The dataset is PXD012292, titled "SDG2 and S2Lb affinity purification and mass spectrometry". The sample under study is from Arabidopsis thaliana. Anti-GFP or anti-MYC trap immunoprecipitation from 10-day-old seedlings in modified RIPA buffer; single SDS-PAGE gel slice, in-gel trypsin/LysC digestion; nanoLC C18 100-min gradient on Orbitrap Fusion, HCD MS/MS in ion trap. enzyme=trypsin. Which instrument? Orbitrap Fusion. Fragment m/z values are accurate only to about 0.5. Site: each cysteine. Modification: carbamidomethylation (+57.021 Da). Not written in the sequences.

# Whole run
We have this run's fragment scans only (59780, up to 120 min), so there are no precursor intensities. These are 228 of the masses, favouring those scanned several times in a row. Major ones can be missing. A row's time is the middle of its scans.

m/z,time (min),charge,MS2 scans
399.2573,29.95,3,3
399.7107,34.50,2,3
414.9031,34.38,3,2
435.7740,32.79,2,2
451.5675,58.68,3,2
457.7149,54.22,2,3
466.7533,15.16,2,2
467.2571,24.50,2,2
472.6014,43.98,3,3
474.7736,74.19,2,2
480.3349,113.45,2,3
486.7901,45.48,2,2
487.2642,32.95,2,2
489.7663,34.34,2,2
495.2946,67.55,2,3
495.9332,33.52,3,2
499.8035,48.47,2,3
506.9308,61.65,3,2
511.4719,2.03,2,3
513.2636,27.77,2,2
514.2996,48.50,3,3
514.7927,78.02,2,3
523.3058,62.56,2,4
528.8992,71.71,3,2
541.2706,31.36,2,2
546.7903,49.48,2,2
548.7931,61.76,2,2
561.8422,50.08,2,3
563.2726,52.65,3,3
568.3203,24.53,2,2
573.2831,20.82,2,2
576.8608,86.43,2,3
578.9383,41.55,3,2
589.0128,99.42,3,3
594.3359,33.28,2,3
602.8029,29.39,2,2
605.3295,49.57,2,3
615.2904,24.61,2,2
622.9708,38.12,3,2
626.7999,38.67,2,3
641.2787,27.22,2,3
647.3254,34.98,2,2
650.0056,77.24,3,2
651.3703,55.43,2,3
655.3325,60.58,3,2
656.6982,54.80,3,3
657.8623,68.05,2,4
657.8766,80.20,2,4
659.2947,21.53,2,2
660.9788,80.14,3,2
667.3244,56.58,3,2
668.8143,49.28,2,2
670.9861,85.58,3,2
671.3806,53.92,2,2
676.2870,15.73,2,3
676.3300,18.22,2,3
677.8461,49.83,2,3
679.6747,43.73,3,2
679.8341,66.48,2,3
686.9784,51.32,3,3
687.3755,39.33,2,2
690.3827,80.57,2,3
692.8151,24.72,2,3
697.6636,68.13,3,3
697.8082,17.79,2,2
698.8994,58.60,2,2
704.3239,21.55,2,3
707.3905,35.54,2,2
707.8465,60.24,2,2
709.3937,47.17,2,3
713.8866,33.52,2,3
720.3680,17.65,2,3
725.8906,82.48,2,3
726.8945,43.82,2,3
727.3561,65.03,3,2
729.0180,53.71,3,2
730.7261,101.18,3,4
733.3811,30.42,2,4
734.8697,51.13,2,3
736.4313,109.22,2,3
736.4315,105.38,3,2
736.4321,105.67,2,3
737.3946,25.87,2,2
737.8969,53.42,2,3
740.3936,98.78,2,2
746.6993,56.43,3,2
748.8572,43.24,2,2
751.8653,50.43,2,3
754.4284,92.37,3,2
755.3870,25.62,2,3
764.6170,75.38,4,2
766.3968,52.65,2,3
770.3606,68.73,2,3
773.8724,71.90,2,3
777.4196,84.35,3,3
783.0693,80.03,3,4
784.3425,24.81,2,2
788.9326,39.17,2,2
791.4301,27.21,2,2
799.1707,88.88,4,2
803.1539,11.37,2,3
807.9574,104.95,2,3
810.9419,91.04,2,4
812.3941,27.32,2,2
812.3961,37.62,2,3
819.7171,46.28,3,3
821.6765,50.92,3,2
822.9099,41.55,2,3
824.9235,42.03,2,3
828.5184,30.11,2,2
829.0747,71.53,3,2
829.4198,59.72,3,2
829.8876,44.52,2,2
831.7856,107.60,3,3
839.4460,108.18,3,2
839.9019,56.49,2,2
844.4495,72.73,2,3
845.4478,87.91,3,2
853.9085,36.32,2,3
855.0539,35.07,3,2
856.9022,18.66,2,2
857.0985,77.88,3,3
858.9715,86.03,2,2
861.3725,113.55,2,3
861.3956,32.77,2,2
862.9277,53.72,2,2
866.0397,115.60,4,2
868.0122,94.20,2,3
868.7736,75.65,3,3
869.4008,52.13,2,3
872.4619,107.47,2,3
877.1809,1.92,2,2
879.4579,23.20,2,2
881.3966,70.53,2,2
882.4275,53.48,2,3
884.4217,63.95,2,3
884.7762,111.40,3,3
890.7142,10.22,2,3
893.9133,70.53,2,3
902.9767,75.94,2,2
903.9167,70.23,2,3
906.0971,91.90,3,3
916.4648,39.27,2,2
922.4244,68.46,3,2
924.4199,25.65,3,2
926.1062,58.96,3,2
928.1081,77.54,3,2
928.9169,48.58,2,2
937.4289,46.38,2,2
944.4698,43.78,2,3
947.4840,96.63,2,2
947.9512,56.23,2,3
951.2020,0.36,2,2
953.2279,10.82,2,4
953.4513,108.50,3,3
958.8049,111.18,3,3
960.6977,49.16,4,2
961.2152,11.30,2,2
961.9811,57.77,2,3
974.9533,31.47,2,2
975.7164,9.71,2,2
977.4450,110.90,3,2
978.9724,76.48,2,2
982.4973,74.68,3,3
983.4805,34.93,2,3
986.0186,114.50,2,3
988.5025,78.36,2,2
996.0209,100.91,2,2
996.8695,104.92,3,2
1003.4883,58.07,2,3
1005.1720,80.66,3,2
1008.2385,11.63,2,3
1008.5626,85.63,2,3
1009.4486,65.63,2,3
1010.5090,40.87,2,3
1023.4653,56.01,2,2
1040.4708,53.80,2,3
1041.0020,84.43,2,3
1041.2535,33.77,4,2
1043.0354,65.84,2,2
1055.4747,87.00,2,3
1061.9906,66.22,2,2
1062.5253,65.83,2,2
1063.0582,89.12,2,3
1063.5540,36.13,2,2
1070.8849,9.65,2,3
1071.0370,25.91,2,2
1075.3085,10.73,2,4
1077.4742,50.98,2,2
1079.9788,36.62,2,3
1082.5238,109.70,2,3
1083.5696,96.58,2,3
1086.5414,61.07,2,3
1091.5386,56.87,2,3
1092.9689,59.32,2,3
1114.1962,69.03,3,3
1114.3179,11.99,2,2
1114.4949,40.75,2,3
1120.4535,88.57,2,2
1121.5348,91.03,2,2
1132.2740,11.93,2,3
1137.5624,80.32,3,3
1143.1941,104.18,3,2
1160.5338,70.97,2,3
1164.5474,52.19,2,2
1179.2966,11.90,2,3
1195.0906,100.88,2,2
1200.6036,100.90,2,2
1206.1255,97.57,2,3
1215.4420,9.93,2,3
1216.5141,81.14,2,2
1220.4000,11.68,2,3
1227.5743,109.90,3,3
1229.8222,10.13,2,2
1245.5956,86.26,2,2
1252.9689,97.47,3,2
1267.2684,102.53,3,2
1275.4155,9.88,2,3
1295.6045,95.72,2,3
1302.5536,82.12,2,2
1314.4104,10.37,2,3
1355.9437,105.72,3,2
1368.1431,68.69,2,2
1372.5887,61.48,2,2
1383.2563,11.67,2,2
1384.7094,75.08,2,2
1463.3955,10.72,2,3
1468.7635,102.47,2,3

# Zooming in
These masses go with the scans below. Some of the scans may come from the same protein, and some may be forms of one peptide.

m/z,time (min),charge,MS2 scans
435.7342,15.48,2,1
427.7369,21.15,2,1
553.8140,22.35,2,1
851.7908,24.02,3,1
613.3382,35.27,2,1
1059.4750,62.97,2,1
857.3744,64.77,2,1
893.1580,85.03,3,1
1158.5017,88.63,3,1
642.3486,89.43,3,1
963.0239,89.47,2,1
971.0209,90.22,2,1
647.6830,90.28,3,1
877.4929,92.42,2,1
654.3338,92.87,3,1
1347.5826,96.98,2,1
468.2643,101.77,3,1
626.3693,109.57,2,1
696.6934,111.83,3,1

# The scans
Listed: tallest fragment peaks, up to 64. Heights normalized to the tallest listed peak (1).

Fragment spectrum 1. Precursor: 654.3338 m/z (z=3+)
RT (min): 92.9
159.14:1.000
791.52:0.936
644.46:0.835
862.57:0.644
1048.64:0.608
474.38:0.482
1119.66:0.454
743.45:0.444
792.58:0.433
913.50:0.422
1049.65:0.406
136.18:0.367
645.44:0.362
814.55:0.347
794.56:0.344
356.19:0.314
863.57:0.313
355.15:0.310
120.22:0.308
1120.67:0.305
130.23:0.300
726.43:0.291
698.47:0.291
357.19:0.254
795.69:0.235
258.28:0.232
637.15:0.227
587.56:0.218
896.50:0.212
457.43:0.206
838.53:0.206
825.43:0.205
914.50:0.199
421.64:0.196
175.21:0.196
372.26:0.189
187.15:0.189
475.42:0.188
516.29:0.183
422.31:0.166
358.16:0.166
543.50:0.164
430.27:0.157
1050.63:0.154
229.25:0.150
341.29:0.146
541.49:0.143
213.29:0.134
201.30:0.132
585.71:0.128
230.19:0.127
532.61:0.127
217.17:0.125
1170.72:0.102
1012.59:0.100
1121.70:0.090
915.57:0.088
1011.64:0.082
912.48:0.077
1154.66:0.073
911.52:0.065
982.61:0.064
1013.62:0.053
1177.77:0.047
Fragment ions: {"y1": 175.21, "y4": 474.38, "y5": 587.56, "y6": 644.46, "y7": 791.52, "y8": 862.57, "y9": 1048.64, "y10": 1119.66, "b7": 743.45, "b7^2+": 372.26, "b9": 913.50, "b9^2+": 457.43, "b11": 1170.72, "b7-NH3": 726.43, "b8-NH3": 825.43, "b9-NH3": 896.50, "b10-H2O^2+": 541.49, "imm(F)": 120.22, "imm(W)": 159.14, "y4 isotope": 475.42, "y6 isotope": 645.44, "y7 isotope": 792.58, "y8 isotope": 863.57, "b9 isotope": 914.50, "y9 isotope": 1049.65, "y10 isotope": 1120.67}
Possible peptides:
* QSGLENNVAWAFGLGLER: 0.99

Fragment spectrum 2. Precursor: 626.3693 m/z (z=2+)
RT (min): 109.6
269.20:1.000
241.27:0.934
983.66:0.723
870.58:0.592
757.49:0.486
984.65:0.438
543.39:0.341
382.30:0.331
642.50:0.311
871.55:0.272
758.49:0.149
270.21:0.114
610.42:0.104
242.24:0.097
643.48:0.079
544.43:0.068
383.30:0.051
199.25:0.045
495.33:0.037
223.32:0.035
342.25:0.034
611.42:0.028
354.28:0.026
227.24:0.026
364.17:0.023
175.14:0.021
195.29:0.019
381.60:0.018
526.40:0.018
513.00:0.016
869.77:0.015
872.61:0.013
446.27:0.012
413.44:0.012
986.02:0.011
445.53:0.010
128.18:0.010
Fragment ions: {"y1": 175.14, "y5": 543.39, "y6": 642.50, "y7": 757.49, "y8": 870.58, "y9": 983.66, "b2": 269.20, "b3": 382.30, "b4": 495.33, "b5": 610.42, "y5-NH3": 526.40, "b3-H2O": 364.17, "a1": 128.18, "a2": 241.27, "a3": 354.28, "b3 isotope": 383.30, "y5 isotope": 544.43, "b5 isotope": 611.42, "y6 isotope": 643.48, "y7 isotope": 758.49, "y8 isotope": 871.55, "y9 isotope": 984.65}
Possible peptides:
* [+26.0157]-EIIIDVPLASR: 0.85

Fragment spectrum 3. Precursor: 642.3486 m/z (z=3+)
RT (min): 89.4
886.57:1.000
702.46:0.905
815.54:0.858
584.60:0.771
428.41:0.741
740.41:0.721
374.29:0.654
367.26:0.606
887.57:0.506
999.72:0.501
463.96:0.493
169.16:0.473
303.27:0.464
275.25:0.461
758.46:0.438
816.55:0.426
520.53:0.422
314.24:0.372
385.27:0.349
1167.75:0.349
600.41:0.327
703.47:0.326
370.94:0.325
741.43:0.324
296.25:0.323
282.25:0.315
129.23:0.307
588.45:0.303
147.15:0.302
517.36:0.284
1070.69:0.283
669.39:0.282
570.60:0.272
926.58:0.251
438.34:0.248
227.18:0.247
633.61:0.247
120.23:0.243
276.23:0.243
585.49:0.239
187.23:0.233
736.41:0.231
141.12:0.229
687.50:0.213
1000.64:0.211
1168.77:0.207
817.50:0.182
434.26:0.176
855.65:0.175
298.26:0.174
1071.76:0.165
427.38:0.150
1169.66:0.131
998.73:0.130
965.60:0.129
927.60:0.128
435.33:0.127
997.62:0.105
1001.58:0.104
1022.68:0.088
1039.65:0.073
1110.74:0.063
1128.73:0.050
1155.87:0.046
Fragment ions: {"y1": 147.15, "y2": 276.23, "y4": 517.36, "y5": 588.45, "y6": 702.46, "y7": 815.54, "y8": 886.57, "y9": 999.72, "y10": 1070.69, "y11": 1167.75, "y11^2+": 584.60, "b2": 303.27, "b3": 374.29, "b5": 600.41, "b6": 687.50, "b7": 758.46, "b8": 855.65, "b9": 926.58, "b9^2+": 463.96, "b10": 1039.65, "b10^2+": 520.53, "b11": 1110.74, "y1-H2O": 129.23, "b7-H2O": 740.41, "a2": 275.25, "b6-H2O or b13^2+": 669.39, "y6 isotope": 703.47, "b7-H2O isotope": 741.43, "y7 isotope": 816.55, "y8 isotope": 887.57, "b9 isotope": 927.60, "y9 isotope": 1000.64, "y10 isotope": 1071.76, "y11 isotope": 1168.77}
Possible peptides:
* [+26.0157]-LYAPESAPALALNAQIEK: 0.70

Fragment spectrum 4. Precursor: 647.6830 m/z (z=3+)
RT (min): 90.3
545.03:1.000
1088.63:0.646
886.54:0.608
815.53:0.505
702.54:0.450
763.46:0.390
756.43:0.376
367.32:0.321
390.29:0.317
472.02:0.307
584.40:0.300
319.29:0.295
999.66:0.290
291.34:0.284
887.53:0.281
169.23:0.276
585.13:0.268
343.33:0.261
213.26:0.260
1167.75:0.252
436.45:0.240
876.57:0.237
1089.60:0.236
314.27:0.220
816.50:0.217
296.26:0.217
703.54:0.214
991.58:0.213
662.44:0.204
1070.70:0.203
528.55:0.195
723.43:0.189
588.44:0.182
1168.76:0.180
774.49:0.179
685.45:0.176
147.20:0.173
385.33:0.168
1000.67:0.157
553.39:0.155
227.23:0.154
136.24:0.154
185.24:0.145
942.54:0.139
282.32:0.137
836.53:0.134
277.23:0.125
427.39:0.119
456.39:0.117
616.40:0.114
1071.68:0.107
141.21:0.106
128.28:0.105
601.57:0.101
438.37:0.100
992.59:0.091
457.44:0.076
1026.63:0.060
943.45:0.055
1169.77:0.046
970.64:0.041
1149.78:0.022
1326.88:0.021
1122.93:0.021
Fragment ions: {"y1": 147.20, "y5": 588.44, "y6": 702.54, "y7": 815.53, "y8": 886.54, "y9": 999.66, "y10": 1070.70, "y11": 1167.75, "y11^2+": 584.40, "b2": 319.29, "b3": 390.29, "b5": 616.40, "b7": 774.49, "b8^2+": 436.45, "b9": 942.54, "b9^2+": 472.02, "b10^2+": 528.55, "y11-H2O": 1149.78, "b7-H2O": 756.43, "y6-NH3 or b6-H2O": 685.45, "imm(Y)": 136.24, "y6 isotope": 703.54, "y7 isotope": 816.50, "y8 isotope": 887.53, "b9 isotope": 943.45, "y9 isotope": 1000.67, "y10 isotope": 1071.68, "y11 isotope": 1168.76}
Possible peptides:
* [+42.0106]-LYAPESAPALALNAQIEK: 0.60

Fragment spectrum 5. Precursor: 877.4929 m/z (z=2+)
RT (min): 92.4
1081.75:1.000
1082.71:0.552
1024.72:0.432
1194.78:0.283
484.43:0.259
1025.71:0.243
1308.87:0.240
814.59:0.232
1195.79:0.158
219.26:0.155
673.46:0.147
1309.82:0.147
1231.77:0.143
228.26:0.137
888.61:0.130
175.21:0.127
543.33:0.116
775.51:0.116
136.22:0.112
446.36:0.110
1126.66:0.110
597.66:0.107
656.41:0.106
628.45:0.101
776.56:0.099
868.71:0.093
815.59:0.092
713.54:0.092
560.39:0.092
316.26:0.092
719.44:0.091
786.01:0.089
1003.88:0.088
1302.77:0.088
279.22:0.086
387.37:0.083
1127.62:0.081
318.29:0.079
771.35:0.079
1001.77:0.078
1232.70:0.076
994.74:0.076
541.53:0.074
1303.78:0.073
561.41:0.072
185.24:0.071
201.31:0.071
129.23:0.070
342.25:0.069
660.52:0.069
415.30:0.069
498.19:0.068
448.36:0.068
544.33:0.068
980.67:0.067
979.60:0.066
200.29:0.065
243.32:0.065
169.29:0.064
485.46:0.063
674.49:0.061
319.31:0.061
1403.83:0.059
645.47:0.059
Fragment ions: {"y1": 175.21, "y3": 387.37, "y4": 484.43, "y5": 597.66, "y7": 814.59, "y9": 1024.72, "y10": 1081.75, "y10^2+": 541.53, "y11": 1194.78, "y12": 1308.87, "b2": 219.26, "b3": 318.29, "b4": 446.36, "b5": 560.39, "b6": 673.46, "b2-H2O": 201.31, "b5-NH3": 543.33, "b6-NH3": 656.41, "b7-NH3": 713.54, "b10-H2O": 979.60, "b10-NH3": 980.67, "a6": 645.47, "parent-H2O^2+": 868.71, "y4 isotope": 485.46, "b6 isotope": 674.49, "y7 isotope": 815.59, "y9 isotope": 1025.71, "y10 isotope": 1082.71, "y11 isotope": 1195.79, "y12 isotope": 1309.82}
Possible peptides:
* FAVQNLGPLGCLPIVR: 0.99

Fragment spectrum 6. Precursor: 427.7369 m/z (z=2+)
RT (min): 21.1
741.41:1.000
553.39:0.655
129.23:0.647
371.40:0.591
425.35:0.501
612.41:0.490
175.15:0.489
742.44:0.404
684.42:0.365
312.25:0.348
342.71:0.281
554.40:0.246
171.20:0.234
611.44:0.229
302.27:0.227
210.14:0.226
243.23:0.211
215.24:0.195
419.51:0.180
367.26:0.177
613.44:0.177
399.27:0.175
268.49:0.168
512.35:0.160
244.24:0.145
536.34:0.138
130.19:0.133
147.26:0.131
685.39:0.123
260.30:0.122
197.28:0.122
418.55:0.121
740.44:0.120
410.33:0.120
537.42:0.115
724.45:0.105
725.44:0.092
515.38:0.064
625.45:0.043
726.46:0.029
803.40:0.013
Fragment ions: {"y1": 175.15, "y2": 312.25, "y3": 425.35, "y4": 553.39, "y5": 684.42, "y5^2+": 342.71, "y6": 741.41, "y6^2+": 371.40, "b2": 171.20, "b3": 302.27, "y4-NH3": 536.34, "y6-NH3": 724.45, "a5": 515.38, "y4 isotope": 554.40, "y5 isotope": 685.39, "y6 isotope": 742.44}
Possible peptides:
* LGMQLHR: 0.99

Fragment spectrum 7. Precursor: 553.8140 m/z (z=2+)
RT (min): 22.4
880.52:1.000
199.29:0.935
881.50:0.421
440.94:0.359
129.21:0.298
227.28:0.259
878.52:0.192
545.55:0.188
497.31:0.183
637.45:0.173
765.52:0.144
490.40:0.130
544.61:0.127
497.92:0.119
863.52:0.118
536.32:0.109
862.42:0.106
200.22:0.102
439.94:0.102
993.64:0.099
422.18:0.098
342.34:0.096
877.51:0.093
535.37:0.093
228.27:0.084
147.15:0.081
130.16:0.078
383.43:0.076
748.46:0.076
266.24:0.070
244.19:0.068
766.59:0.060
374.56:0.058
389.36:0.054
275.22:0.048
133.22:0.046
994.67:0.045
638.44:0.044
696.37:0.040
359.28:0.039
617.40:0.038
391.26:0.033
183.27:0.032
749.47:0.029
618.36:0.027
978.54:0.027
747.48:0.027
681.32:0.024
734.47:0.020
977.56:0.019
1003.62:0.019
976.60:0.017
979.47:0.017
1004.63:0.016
Fragment ions: {"y1": 147.15, "y2": 275.22, "y3": 389.36, "y4": 490.40, "y5": 637.45, "y6": 765.52, "y6^2+": 383.43, "y7": 880.52, "y7^2+": 440.94, "y8": 993.64, "y8^2+": 497.31, "b2": 227.28, "b3": 342.34, "b5": 617.40, "y1-H2O": 129.21, "y6-H2O": 747.48, "y6-NH3": 748.46, "y7-NH3": 863.52, "y8-NH3": 976.60, "a2": 199.29, "y5 isotope": 638.44, "y6-NH3 isotope": 749.47, "y6 isotope": 766.59, "y7 isotope": 881.50, "y8 isotope": 994.67}
Possible peptides:
* LIDQFTNKK: 0.99

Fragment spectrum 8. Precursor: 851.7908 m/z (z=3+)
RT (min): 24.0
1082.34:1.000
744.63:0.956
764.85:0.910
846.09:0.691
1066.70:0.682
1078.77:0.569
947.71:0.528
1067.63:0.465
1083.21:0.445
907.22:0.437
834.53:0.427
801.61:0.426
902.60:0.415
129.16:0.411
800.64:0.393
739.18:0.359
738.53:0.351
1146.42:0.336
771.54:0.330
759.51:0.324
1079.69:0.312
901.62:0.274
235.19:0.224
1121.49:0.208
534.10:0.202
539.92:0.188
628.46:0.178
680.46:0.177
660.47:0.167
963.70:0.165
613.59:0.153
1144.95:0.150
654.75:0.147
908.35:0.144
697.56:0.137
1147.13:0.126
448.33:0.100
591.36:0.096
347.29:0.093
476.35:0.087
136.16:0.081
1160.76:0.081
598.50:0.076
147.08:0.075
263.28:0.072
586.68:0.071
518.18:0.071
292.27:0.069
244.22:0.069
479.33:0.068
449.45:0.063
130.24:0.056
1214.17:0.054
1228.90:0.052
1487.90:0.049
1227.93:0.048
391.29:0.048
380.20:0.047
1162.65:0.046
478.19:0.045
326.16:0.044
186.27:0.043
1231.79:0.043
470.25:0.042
Fragment ions: {"y1": 147.08, "y5": 628.46, "y9": 1066.70, "y9^2+": 534.10, "y12^2+": 697.56, "y15^3+": 586.68, "y16^2+": 947.71, "y19^2+": 1082.34, "y21^2+": 1227.93, "b2": 263.28, "b3": 391.29, "b4": 448.33, "b6": 660.47, "b10": 1160.76, "b11": 1231.79, "b12^2+": 680.46, "b13": 1487.90, "b13^2+": 744.63, "b16^2+": 907.22, "b17^2+": 963.70, "y1-H2O": 129.16, "y2-H2O": 244.22, "a2": 235.19, "b20^3+ or y20^3+": 764.85, "y20^2+ or b20^2+": 1146.42, "parent-H2O^3+": 846.09, "imm(Y)": 136.16, "y9 isotope": 1067.63}
Possible peptides:
* VYKGPDHPHEAQKPLDLPIRDK: 0.99

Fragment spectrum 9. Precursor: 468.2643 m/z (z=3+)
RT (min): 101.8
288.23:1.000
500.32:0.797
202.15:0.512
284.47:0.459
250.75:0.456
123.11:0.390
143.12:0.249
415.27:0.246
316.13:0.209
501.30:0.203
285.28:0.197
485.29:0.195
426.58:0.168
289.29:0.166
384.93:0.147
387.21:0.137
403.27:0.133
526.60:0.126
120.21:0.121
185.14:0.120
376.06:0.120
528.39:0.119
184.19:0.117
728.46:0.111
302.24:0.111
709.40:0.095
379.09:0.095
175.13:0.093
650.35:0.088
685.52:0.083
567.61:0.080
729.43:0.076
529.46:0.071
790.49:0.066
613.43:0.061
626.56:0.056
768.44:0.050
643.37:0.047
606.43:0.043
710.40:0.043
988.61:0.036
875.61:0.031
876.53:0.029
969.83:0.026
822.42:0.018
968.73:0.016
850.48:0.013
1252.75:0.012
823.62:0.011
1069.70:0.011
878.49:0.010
Fragment ions: {"y1": 175.13, "y2": 288.23, "y3": 403.27, "y3^2+": 202.15, "y4": 500.32, "y4^2+": 250.75, "y5": 613.43, "y6": 728.46, "y7": 875.61, "y8": 988.61, "b2": 185.14, "b3": 316.13, "b4": 415.27, "b5": 528.39, "b7": 790.49, "imm(F)": 120.21, "y4 isotope": 501.30}
Possible peptides:
* LAMVLFDIPDIR: 0.99

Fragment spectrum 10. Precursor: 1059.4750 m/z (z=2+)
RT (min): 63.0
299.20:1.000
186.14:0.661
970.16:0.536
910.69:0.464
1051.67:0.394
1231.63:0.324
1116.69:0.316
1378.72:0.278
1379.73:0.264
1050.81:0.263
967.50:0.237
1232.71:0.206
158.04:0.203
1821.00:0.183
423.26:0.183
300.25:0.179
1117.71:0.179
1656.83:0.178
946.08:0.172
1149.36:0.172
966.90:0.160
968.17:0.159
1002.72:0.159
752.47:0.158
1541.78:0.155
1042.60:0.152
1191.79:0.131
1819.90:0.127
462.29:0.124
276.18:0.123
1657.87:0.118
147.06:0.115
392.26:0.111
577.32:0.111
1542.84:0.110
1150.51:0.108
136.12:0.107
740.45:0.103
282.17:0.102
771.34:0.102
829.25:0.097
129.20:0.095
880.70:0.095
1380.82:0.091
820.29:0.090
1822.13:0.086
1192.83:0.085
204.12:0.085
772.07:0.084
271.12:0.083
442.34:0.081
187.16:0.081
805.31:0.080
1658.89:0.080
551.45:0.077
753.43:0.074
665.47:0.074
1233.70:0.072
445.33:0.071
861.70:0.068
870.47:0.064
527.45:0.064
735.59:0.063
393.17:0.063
Fragment ions: {"y1": 147.06, "y2": 276.18, "y3": 423.26, "y4": 551.45, "y5": 665.47, "y6": 752.47, "y9": 1116.69, "y10": 1231.63, "y11": 1378.72, "y12": 1541.78, "y12^2+": 771.34, "y13": 1656.83, "y13^2+": 829.25, "y14": 1819.90, "y14^2+": 910.69, "y16^2+": 1002.72, "b2": 186.14, "b3": 299.20, "b4": 462.29, "b5": 577.32, "b6": 740.45, "y1-H2O": 129.20, "y6-NH3": 735.59, "b3-NH3": 282.17, "b4-NH3": 445.33, "b7-NH3": 870.47, "a2": 158.04, "a3": 271.12, "parent-H2O^2+": 1050.81, "imm(Y)": 136.12, "y6 isotope": 753.43, "y9 isotope": 1117.71, "y10 isotope": 1232.71, "y11 isotope": 1379.73, "y12 isotope": 1542.84, "y13 isotope": 1657.87}
Possible peptides:
* NAIYDYFDSNYSNKFEK: 0.99

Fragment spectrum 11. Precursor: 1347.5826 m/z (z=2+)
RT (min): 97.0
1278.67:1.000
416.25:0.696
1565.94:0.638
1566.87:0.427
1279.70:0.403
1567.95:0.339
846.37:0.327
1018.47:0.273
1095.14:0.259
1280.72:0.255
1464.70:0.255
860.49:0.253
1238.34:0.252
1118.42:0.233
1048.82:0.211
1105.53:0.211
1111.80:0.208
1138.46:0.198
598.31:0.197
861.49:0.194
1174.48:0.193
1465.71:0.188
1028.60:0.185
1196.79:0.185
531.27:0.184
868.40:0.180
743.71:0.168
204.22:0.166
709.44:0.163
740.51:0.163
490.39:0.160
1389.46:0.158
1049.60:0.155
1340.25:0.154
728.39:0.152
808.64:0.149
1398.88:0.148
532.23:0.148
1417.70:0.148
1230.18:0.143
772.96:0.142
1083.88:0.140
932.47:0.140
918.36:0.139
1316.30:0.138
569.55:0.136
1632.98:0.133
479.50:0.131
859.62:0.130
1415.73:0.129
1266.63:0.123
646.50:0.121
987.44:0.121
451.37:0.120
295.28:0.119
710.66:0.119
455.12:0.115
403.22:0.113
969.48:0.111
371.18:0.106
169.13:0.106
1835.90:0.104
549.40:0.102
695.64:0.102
Fragment ions: {"y4": 416.25, "y5": 531.27, "y8": 846.37, "y10": 1018.47, "y12": 1278.67, "y13": 1464.70, "y14": 1565.94, "b2": 295.28, "b5": 598.31, "b7": 860.49, "b9": 1028.60, "b4-H2O": 451.37, "b6-NH3": 728.39, "y12 isotope": 1279.70, "y13 isotope": 1465.71, "y14 isotope": 1566.87}
Possible peptides:
* FFSSEFDPATTWPYGDSIDDPSGR: 0.99

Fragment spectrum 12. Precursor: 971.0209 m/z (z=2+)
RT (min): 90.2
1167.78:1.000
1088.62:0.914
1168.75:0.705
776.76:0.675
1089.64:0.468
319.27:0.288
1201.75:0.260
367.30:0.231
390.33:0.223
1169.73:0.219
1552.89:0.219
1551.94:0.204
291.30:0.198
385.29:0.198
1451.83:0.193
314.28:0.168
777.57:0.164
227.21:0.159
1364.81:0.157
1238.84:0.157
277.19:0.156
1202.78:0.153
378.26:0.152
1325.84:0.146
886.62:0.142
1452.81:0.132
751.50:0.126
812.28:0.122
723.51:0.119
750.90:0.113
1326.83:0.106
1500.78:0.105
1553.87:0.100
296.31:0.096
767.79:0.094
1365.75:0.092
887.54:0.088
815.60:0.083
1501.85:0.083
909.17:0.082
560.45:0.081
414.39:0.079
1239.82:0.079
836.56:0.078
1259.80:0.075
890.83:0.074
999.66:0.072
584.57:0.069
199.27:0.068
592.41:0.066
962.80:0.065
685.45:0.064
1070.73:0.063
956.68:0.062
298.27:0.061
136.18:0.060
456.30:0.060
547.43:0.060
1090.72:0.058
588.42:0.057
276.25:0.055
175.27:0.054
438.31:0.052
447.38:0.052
Fragment ions: {"y2": 276.25, "y7": 815.60, "y8": 886.62, "y9": 999.66, "y10": 1070.73, "y11": 1167.78, "y11^2+": 584.57, "y12": 1238.84, "y13": 1325.84, "y15": 1551.94, "y15^2+": 776.76, "y16^2+": 812.28, "b2": 319.27, "b3": 390.33, "b15": 1552.89, "a2": 291.30, "imm(Y)": 136.18, "y8 isotope": 887.54, "y11 isotope": 1168.75, "y13 isotope": 1326.83, "b15 isotope": 1553.87}
Possible peptides:
* [+42.0106]-LYAPESAPALALNAQIEK: 0.80

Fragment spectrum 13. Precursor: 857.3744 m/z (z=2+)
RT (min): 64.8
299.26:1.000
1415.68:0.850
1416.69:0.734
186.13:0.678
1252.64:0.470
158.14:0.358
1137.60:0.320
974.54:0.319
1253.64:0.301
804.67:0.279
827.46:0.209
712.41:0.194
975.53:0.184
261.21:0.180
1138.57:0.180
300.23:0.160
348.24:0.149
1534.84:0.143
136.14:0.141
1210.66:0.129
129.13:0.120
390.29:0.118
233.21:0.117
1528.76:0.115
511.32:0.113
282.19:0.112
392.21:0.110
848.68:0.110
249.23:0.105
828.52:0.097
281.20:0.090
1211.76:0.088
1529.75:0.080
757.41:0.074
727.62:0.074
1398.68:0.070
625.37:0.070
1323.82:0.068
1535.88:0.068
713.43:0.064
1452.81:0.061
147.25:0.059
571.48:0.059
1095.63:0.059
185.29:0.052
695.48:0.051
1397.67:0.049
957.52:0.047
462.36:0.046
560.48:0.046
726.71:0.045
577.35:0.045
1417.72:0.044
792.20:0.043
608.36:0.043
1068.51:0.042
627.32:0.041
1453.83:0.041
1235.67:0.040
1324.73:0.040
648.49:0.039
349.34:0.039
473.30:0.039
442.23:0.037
Compared with scan 10, the neutral mass is about 404.20 Da lighter. The peaks in common include scan 10's b2, b3, b4, b5 and y1. Moved by the same mass: scan 10's y5 to 261.21 (y2 here), y6 to 348.24 (y3 here), y9 to 712.41 (y6 here), y10 to 827.46 (y7 here), y11 to 974.54 (y8 here).
Fragment ions: {"y1": 147.25, "y2": 261.21, "y3": 348.24, "y4": 511.32, "y5": 625.37, "y6": 712.41, "y7": 827.46, "y8": 974.54, "y9": 1137.60, "y10": 1252.64, "y11": 1415.68, "y12": 1528.76, "b2": 186.13, "b3": 299.26, "b4": 462.36, "b5": 577.35, "y1-H2O": 129.13, "y5-NH3": 608.36, "y6-NH3": 695.48, "y8-NH3": 957.52, "y10-NH3": 1235.67, "y11-H2O": 1397.67, "y11-NH3": 1398.68, "b3-H2O": 281.20, "b3-NH3": 282.19, "a2": 158.14, "parent-H2O^2+": 848.68, "imm(Y)": 136.14, "y6 isotope": 713.43, "y7 isotope": 828.52, "y8 isotope": 975.53, "y9 isotope": 1138.57, "y10 isotope": 1253.64, "y11 isotope": 1416.69, "y12 isotope": 1529.75}
Possible peptides:
* NAIYDYFDSNYSNK: 0.99

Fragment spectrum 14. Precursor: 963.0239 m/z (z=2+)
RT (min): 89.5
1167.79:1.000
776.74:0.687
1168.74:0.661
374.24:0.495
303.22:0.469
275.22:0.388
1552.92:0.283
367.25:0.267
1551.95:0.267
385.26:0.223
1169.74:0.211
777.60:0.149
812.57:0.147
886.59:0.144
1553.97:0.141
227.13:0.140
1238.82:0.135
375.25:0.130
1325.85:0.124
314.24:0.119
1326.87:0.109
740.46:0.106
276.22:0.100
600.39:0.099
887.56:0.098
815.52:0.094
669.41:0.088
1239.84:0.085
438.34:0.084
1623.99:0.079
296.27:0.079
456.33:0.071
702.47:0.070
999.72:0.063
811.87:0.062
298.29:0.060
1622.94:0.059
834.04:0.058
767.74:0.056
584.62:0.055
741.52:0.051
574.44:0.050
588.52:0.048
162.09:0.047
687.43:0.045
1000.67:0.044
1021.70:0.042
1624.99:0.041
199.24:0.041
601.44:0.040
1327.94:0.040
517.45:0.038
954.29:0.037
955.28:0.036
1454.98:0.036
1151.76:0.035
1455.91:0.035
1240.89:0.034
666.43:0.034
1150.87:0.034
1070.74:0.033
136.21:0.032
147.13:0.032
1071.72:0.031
Fragment ions: {"y1": 147.13, "y2": 276.22, "y4": 517.45, "y5": 588.52, "y6": 702.47, "y7": 815.52, "y8": 886.59, "y9": 999.72, "y10": 1070.74, "y11": 1167.79, "y11^2+": 584.62, "y12": 1238.82, "y13": 1325.85, "y14": 1454.98, "y15": 1551.95, "y15^2+": 776.74, "y16": 1622.94, "b2": 303.22, "b3": 374.24, "b5": 600.39, "b6": 687.43, "y11-NH3": 1150.87, "b6-H2O": 669.41, "b7-H2O": 740.46, "b10-H2O": 1021.70, "a2": 275.22, "parent-H2O^2+": 954.29, "imm(Y)": 136.21, "b3 isotope": 375.25, "b5 isotope": 601.44, "b7-H2O isotope": 741.52, "y8 isotope": 887.56, "y9 isotope": 1000.67, "y11 isotope": 1168.74, "y12 isotope": 1239.84, "y13 isotope": 1326.87, "y14 isotope": 1455.91, "y15 isotope": 1552.92}
Possible peptides:
* [+26.0157]-LYAPESAPALALNAQIEK: 0.85

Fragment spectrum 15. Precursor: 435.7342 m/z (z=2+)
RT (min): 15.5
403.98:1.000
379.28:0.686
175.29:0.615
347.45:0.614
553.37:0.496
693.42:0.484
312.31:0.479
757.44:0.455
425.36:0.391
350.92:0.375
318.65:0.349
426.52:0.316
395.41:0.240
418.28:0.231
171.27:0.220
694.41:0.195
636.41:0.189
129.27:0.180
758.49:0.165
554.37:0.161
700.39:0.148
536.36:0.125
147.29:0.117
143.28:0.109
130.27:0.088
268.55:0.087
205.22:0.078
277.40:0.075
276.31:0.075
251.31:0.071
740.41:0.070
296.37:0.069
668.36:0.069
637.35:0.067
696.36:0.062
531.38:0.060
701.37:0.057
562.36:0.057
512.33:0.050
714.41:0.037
Compared with scan 6, this peptide measures about 15.99 Da heavier. Shared peaks include that scan's b2, y1, y2, y3 and y4. Moved by the same mass, divided by the ion's charge: scan 6's y5 to 700.39, y5^2+ to 350.92, y6 to 757.44, y6^2+ to 379.28.
Fragment ions: {"y1": 175.29, "y2": 312.31, "y3": 425.36, "y4": 553.37, "y4^2+": 277.40, "y5": 700.39, "y5^2+": 350.92, "y6": 757.44, "y6^2+": 379.28, "b2": 171.27, "b6": 696.36, "y4-NH3": 536.36, "y6-NH3": 740.41, "a2": 143.28, "a4": 418.28, "a5": 531.38, "a6": 668.36, "y4 isotope": 554.37, "y5 isotope": 701.37, "y6 isotope": 758.49}
Possible peptides:
* LGM[+15.9949]QLHR: 0.99

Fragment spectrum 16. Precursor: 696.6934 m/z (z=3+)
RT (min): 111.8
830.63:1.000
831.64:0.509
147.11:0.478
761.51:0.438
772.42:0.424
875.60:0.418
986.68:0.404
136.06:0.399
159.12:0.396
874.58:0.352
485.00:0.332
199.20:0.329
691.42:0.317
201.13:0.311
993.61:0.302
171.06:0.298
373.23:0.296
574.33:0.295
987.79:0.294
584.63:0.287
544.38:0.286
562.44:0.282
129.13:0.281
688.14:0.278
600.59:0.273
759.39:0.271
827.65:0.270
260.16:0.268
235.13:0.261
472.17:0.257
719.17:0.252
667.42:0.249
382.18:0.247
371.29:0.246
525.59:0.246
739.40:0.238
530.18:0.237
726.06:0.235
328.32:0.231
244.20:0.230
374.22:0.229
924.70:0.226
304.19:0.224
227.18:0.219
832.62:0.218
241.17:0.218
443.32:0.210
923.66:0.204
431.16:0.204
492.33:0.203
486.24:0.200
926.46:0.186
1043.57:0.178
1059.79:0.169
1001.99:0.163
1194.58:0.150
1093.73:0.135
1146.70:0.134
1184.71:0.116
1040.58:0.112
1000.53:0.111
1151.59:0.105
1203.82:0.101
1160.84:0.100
Fragment ions: {"y1": 147.11, "y2": 260.16, "y3": 373.23, "y5": 600.59, "y7": 830.63, "y9": 986.68, "y10": 1146.70, "y11": 1203.82, "b3": 431.16, "b4": 544.38, "b6": 772.42, "y1-H2O": 129.13, "b2-H2O": 227.18, "imm(W)": 159.12, "y7 isotope": 831.64, "y9 isotope": 987.79}
Possible peptides:
* EDWLEVLGCGVTEQVILK: 0.99

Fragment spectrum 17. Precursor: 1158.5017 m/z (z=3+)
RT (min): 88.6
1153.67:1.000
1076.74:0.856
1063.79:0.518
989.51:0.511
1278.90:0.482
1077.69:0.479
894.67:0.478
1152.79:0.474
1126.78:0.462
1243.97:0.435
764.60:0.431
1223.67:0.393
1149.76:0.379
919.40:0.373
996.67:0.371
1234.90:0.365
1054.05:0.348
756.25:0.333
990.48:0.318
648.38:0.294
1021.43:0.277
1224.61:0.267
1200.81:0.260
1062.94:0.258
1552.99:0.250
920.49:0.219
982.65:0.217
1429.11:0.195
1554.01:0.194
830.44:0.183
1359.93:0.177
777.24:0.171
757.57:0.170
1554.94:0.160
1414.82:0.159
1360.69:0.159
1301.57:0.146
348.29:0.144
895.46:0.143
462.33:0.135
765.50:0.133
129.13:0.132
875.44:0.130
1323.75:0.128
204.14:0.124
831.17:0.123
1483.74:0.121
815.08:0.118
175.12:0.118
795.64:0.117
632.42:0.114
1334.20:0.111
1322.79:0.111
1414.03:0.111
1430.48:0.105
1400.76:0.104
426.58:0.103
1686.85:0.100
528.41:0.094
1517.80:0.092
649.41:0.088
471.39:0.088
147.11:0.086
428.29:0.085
Fragment ions: {"y1": 147.11, "y2": 204.14, "y4": 348.29, "y5": 462.33, "y6": 648.38, "y9": 989.51, "y11": 1223.67, "y12": 1322.79, "y15": 1686.85, "y23^2+": 1359.93, "b7": 756.25, "b8": 919.40, "b13^2+": 764.60, "b15^2+": 894.67, "b17^2+": 996.67, "b24^2+": 1414.03, "y1-H2O": 129.13, "y8-NH3": 875.44, "a2": 175.12, "b18^2+ or y10": 1076.74, "parent-H2O^3+": 1152.79, "y6 isotope": 649.41, "b8 isotope": 920.49, "y9 isotope": 990.48, "y11 isotope": 1224.61}
Possible peptides:
* DSIDSTHYPVFHQMEGFCVFSPEDWNGSGK: 0.98

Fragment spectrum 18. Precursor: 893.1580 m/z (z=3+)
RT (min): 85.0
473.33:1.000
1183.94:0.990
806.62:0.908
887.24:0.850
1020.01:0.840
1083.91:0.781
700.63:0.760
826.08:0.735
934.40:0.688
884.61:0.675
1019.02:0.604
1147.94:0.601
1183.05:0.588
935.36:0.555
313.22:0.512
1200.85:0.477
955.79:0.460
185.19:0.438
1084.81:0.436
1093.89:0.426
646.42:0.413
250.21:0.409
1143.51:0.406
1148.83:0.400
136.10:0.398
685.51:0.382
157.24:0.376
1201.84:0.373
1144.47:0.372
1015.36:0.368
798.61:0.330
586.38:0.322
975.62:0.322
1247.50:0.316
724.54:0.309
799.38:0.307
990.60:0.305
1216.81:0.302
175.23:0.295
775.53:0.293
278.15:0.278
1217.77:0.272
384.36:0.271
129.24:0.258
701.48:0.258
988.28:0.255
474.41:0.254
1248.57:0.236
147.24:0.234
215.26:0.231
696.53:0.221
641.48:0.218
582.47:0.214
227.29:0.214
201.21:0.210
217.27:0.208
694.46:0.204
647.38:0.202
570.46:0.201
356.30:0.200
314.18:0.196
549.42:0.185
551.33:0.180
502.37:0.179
Fragment ions: {"y1": 147.24, "y4": 473.33, "y5": 586.38, "y6": 685.51, "y7": 798.61, "y14^2+": 806.62, "y17^2+": 934.40, "y18^2+": 990.60, "y19^2+": 1019.02, "y20^2+": 1083.91, "y21^2+": 1147.94, "y22^2+": 1183.05, "y23^2+": 1247.50, "b2": 185.19, "b3": 313.22, "b4": 384.36, "b6": 641.48, "y1-H2O": 129.24, "b19-H2O^2+": 988.28, "a2": 157.24, "a4": 356.30, "parent-H2O^3+": 887.24, "y4 isotope": 474.41}
Possible peptides:
* ALQAQEGIAALRDNVDTLIVIPNDK: 0.99

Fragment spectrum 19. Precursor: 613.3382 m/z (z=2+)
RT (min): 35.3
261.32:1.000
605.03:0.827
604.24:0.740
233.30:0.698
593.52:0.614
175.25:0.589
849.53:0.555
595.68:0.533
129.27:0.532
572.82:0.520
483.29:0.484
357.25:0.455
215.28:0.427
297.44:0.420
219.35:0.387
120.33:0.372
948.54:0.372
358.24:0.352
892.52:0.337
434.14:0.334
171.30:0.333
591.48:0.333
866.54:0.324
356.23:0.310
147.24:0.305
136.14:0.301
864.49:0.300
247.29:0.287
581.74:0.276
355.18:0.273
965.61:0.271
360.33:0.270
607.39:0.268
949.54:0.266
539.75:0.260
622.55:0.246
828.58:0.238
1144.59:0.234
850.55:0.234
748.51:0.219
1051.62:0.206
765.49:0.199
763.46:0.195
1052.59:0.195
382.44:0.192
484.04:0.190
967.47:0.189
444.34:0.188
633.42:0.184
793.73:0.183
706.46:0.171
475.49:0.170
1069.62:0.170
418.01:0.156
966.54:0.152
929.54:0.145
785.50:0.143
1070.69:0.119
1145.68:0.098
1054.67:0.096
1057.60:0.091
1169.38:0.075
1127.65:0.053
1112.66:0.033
Fragment ions: {"y1": 175.25, "y4": 593.52, "y5^2+": 355.18, "y6": 765.49, "y7": 866.54, "y7^2+": 434.14, "y8": 965.61, "y8^2+": 483.29, "b2": 261.32, "b3": 360.33, "b6": 633.42, "b9": 1051.62, "y6-NH3": 748.51, "a2": 233.30, "parent-H2O^2+": 604.24, "imm(Y)": 136.14, "y8 isotope": 966.54}
Possible peptides:
* FLVTGDVYRR: 0.99

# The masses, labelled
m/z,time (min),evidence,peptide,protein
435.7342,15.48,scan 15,LGM[+15.9949]QLHR,At3g58140
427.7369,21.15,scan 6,LGMQLHR,At3g58140
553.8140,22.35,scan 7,LIDQFTNKK,At3g58140
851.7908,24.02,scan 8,VYKGPDHPHEAQKPLDLPIRDK,RPL13
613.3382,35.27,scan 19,FLVTGDVYRR,At3g58140
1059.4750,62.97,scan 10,NAIYDYFDSNYSNKFEK,At3g58140
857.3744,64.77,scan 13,NAIYDYFDSNYSNK,At3g58140
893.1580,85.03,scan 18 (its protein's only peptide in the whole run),ALQAQEGIAALRDNVDTLIVIPNDK,FTSZ2-2 (rests on one peptide)
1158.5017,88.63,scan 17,DSIDSTHYPVFHQMEGFCVFSPEDWNGSGK,At3g58140
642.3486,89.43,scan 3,[+26.0157]-LYAPESAPALALNAQIEK (uncertain),"PSAF, if the peptide is right"
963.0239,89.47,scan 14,[+26.0157]-LYAPESAPALALNAQIEK,PSAF
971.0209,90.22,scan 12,[+42.0106]-LYAPESAPALALNAQIEK (uncertain),"PSAF, if the peptide is right"
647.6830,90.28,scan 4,[+42.0106]-LYAPESAPALALNAQIEK (uncertain),"PSAF, if the peptide is right"
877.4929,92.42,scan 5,FAVQNLGPLGCLPIVR,At3g14220
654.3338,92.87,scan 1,QSGLENNVAWAFGLGLER,At3g58140
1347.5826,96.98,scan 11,FFSSEFDPATTWPYGDSIDDPSGR,At3g14220
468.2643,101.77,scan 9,LAMVLFDIPDIR,At3g58140
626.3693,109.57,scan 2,[+26.0157]-EIIIDVPLASR,PSAF
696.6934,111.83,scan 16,EDWLEVLGCGVTEQVILK,At3g58140

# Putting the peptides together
- Scans 1, 6, 7, 9, 10, 13, 15, 16, 17 and 19: 9 peptides of Phenylalanine--tRNA ligase, chloroplastic/mitochondrial (At3g58140, Q94K73). These scans cover residues 85-91, 102-118, 177-216, 265-312 and 377-385 of its 429 residues.
- Scans 2 and 14: 2 peptides of Photosystem I reaction center subunit III, chloroplastic (PSAF, Q9SHE8). These scans cover residues 98-115 and 185-195 of its 221 residues. Scans 3, 4 and 12 may belong here too.
- Scans 5 and 11: 2 peptides of GDSL esterase/lipase At3g14220 (At3g14220, Q9LJP2). These scans cover residues 48-71 and 202-217 of its 363 residues.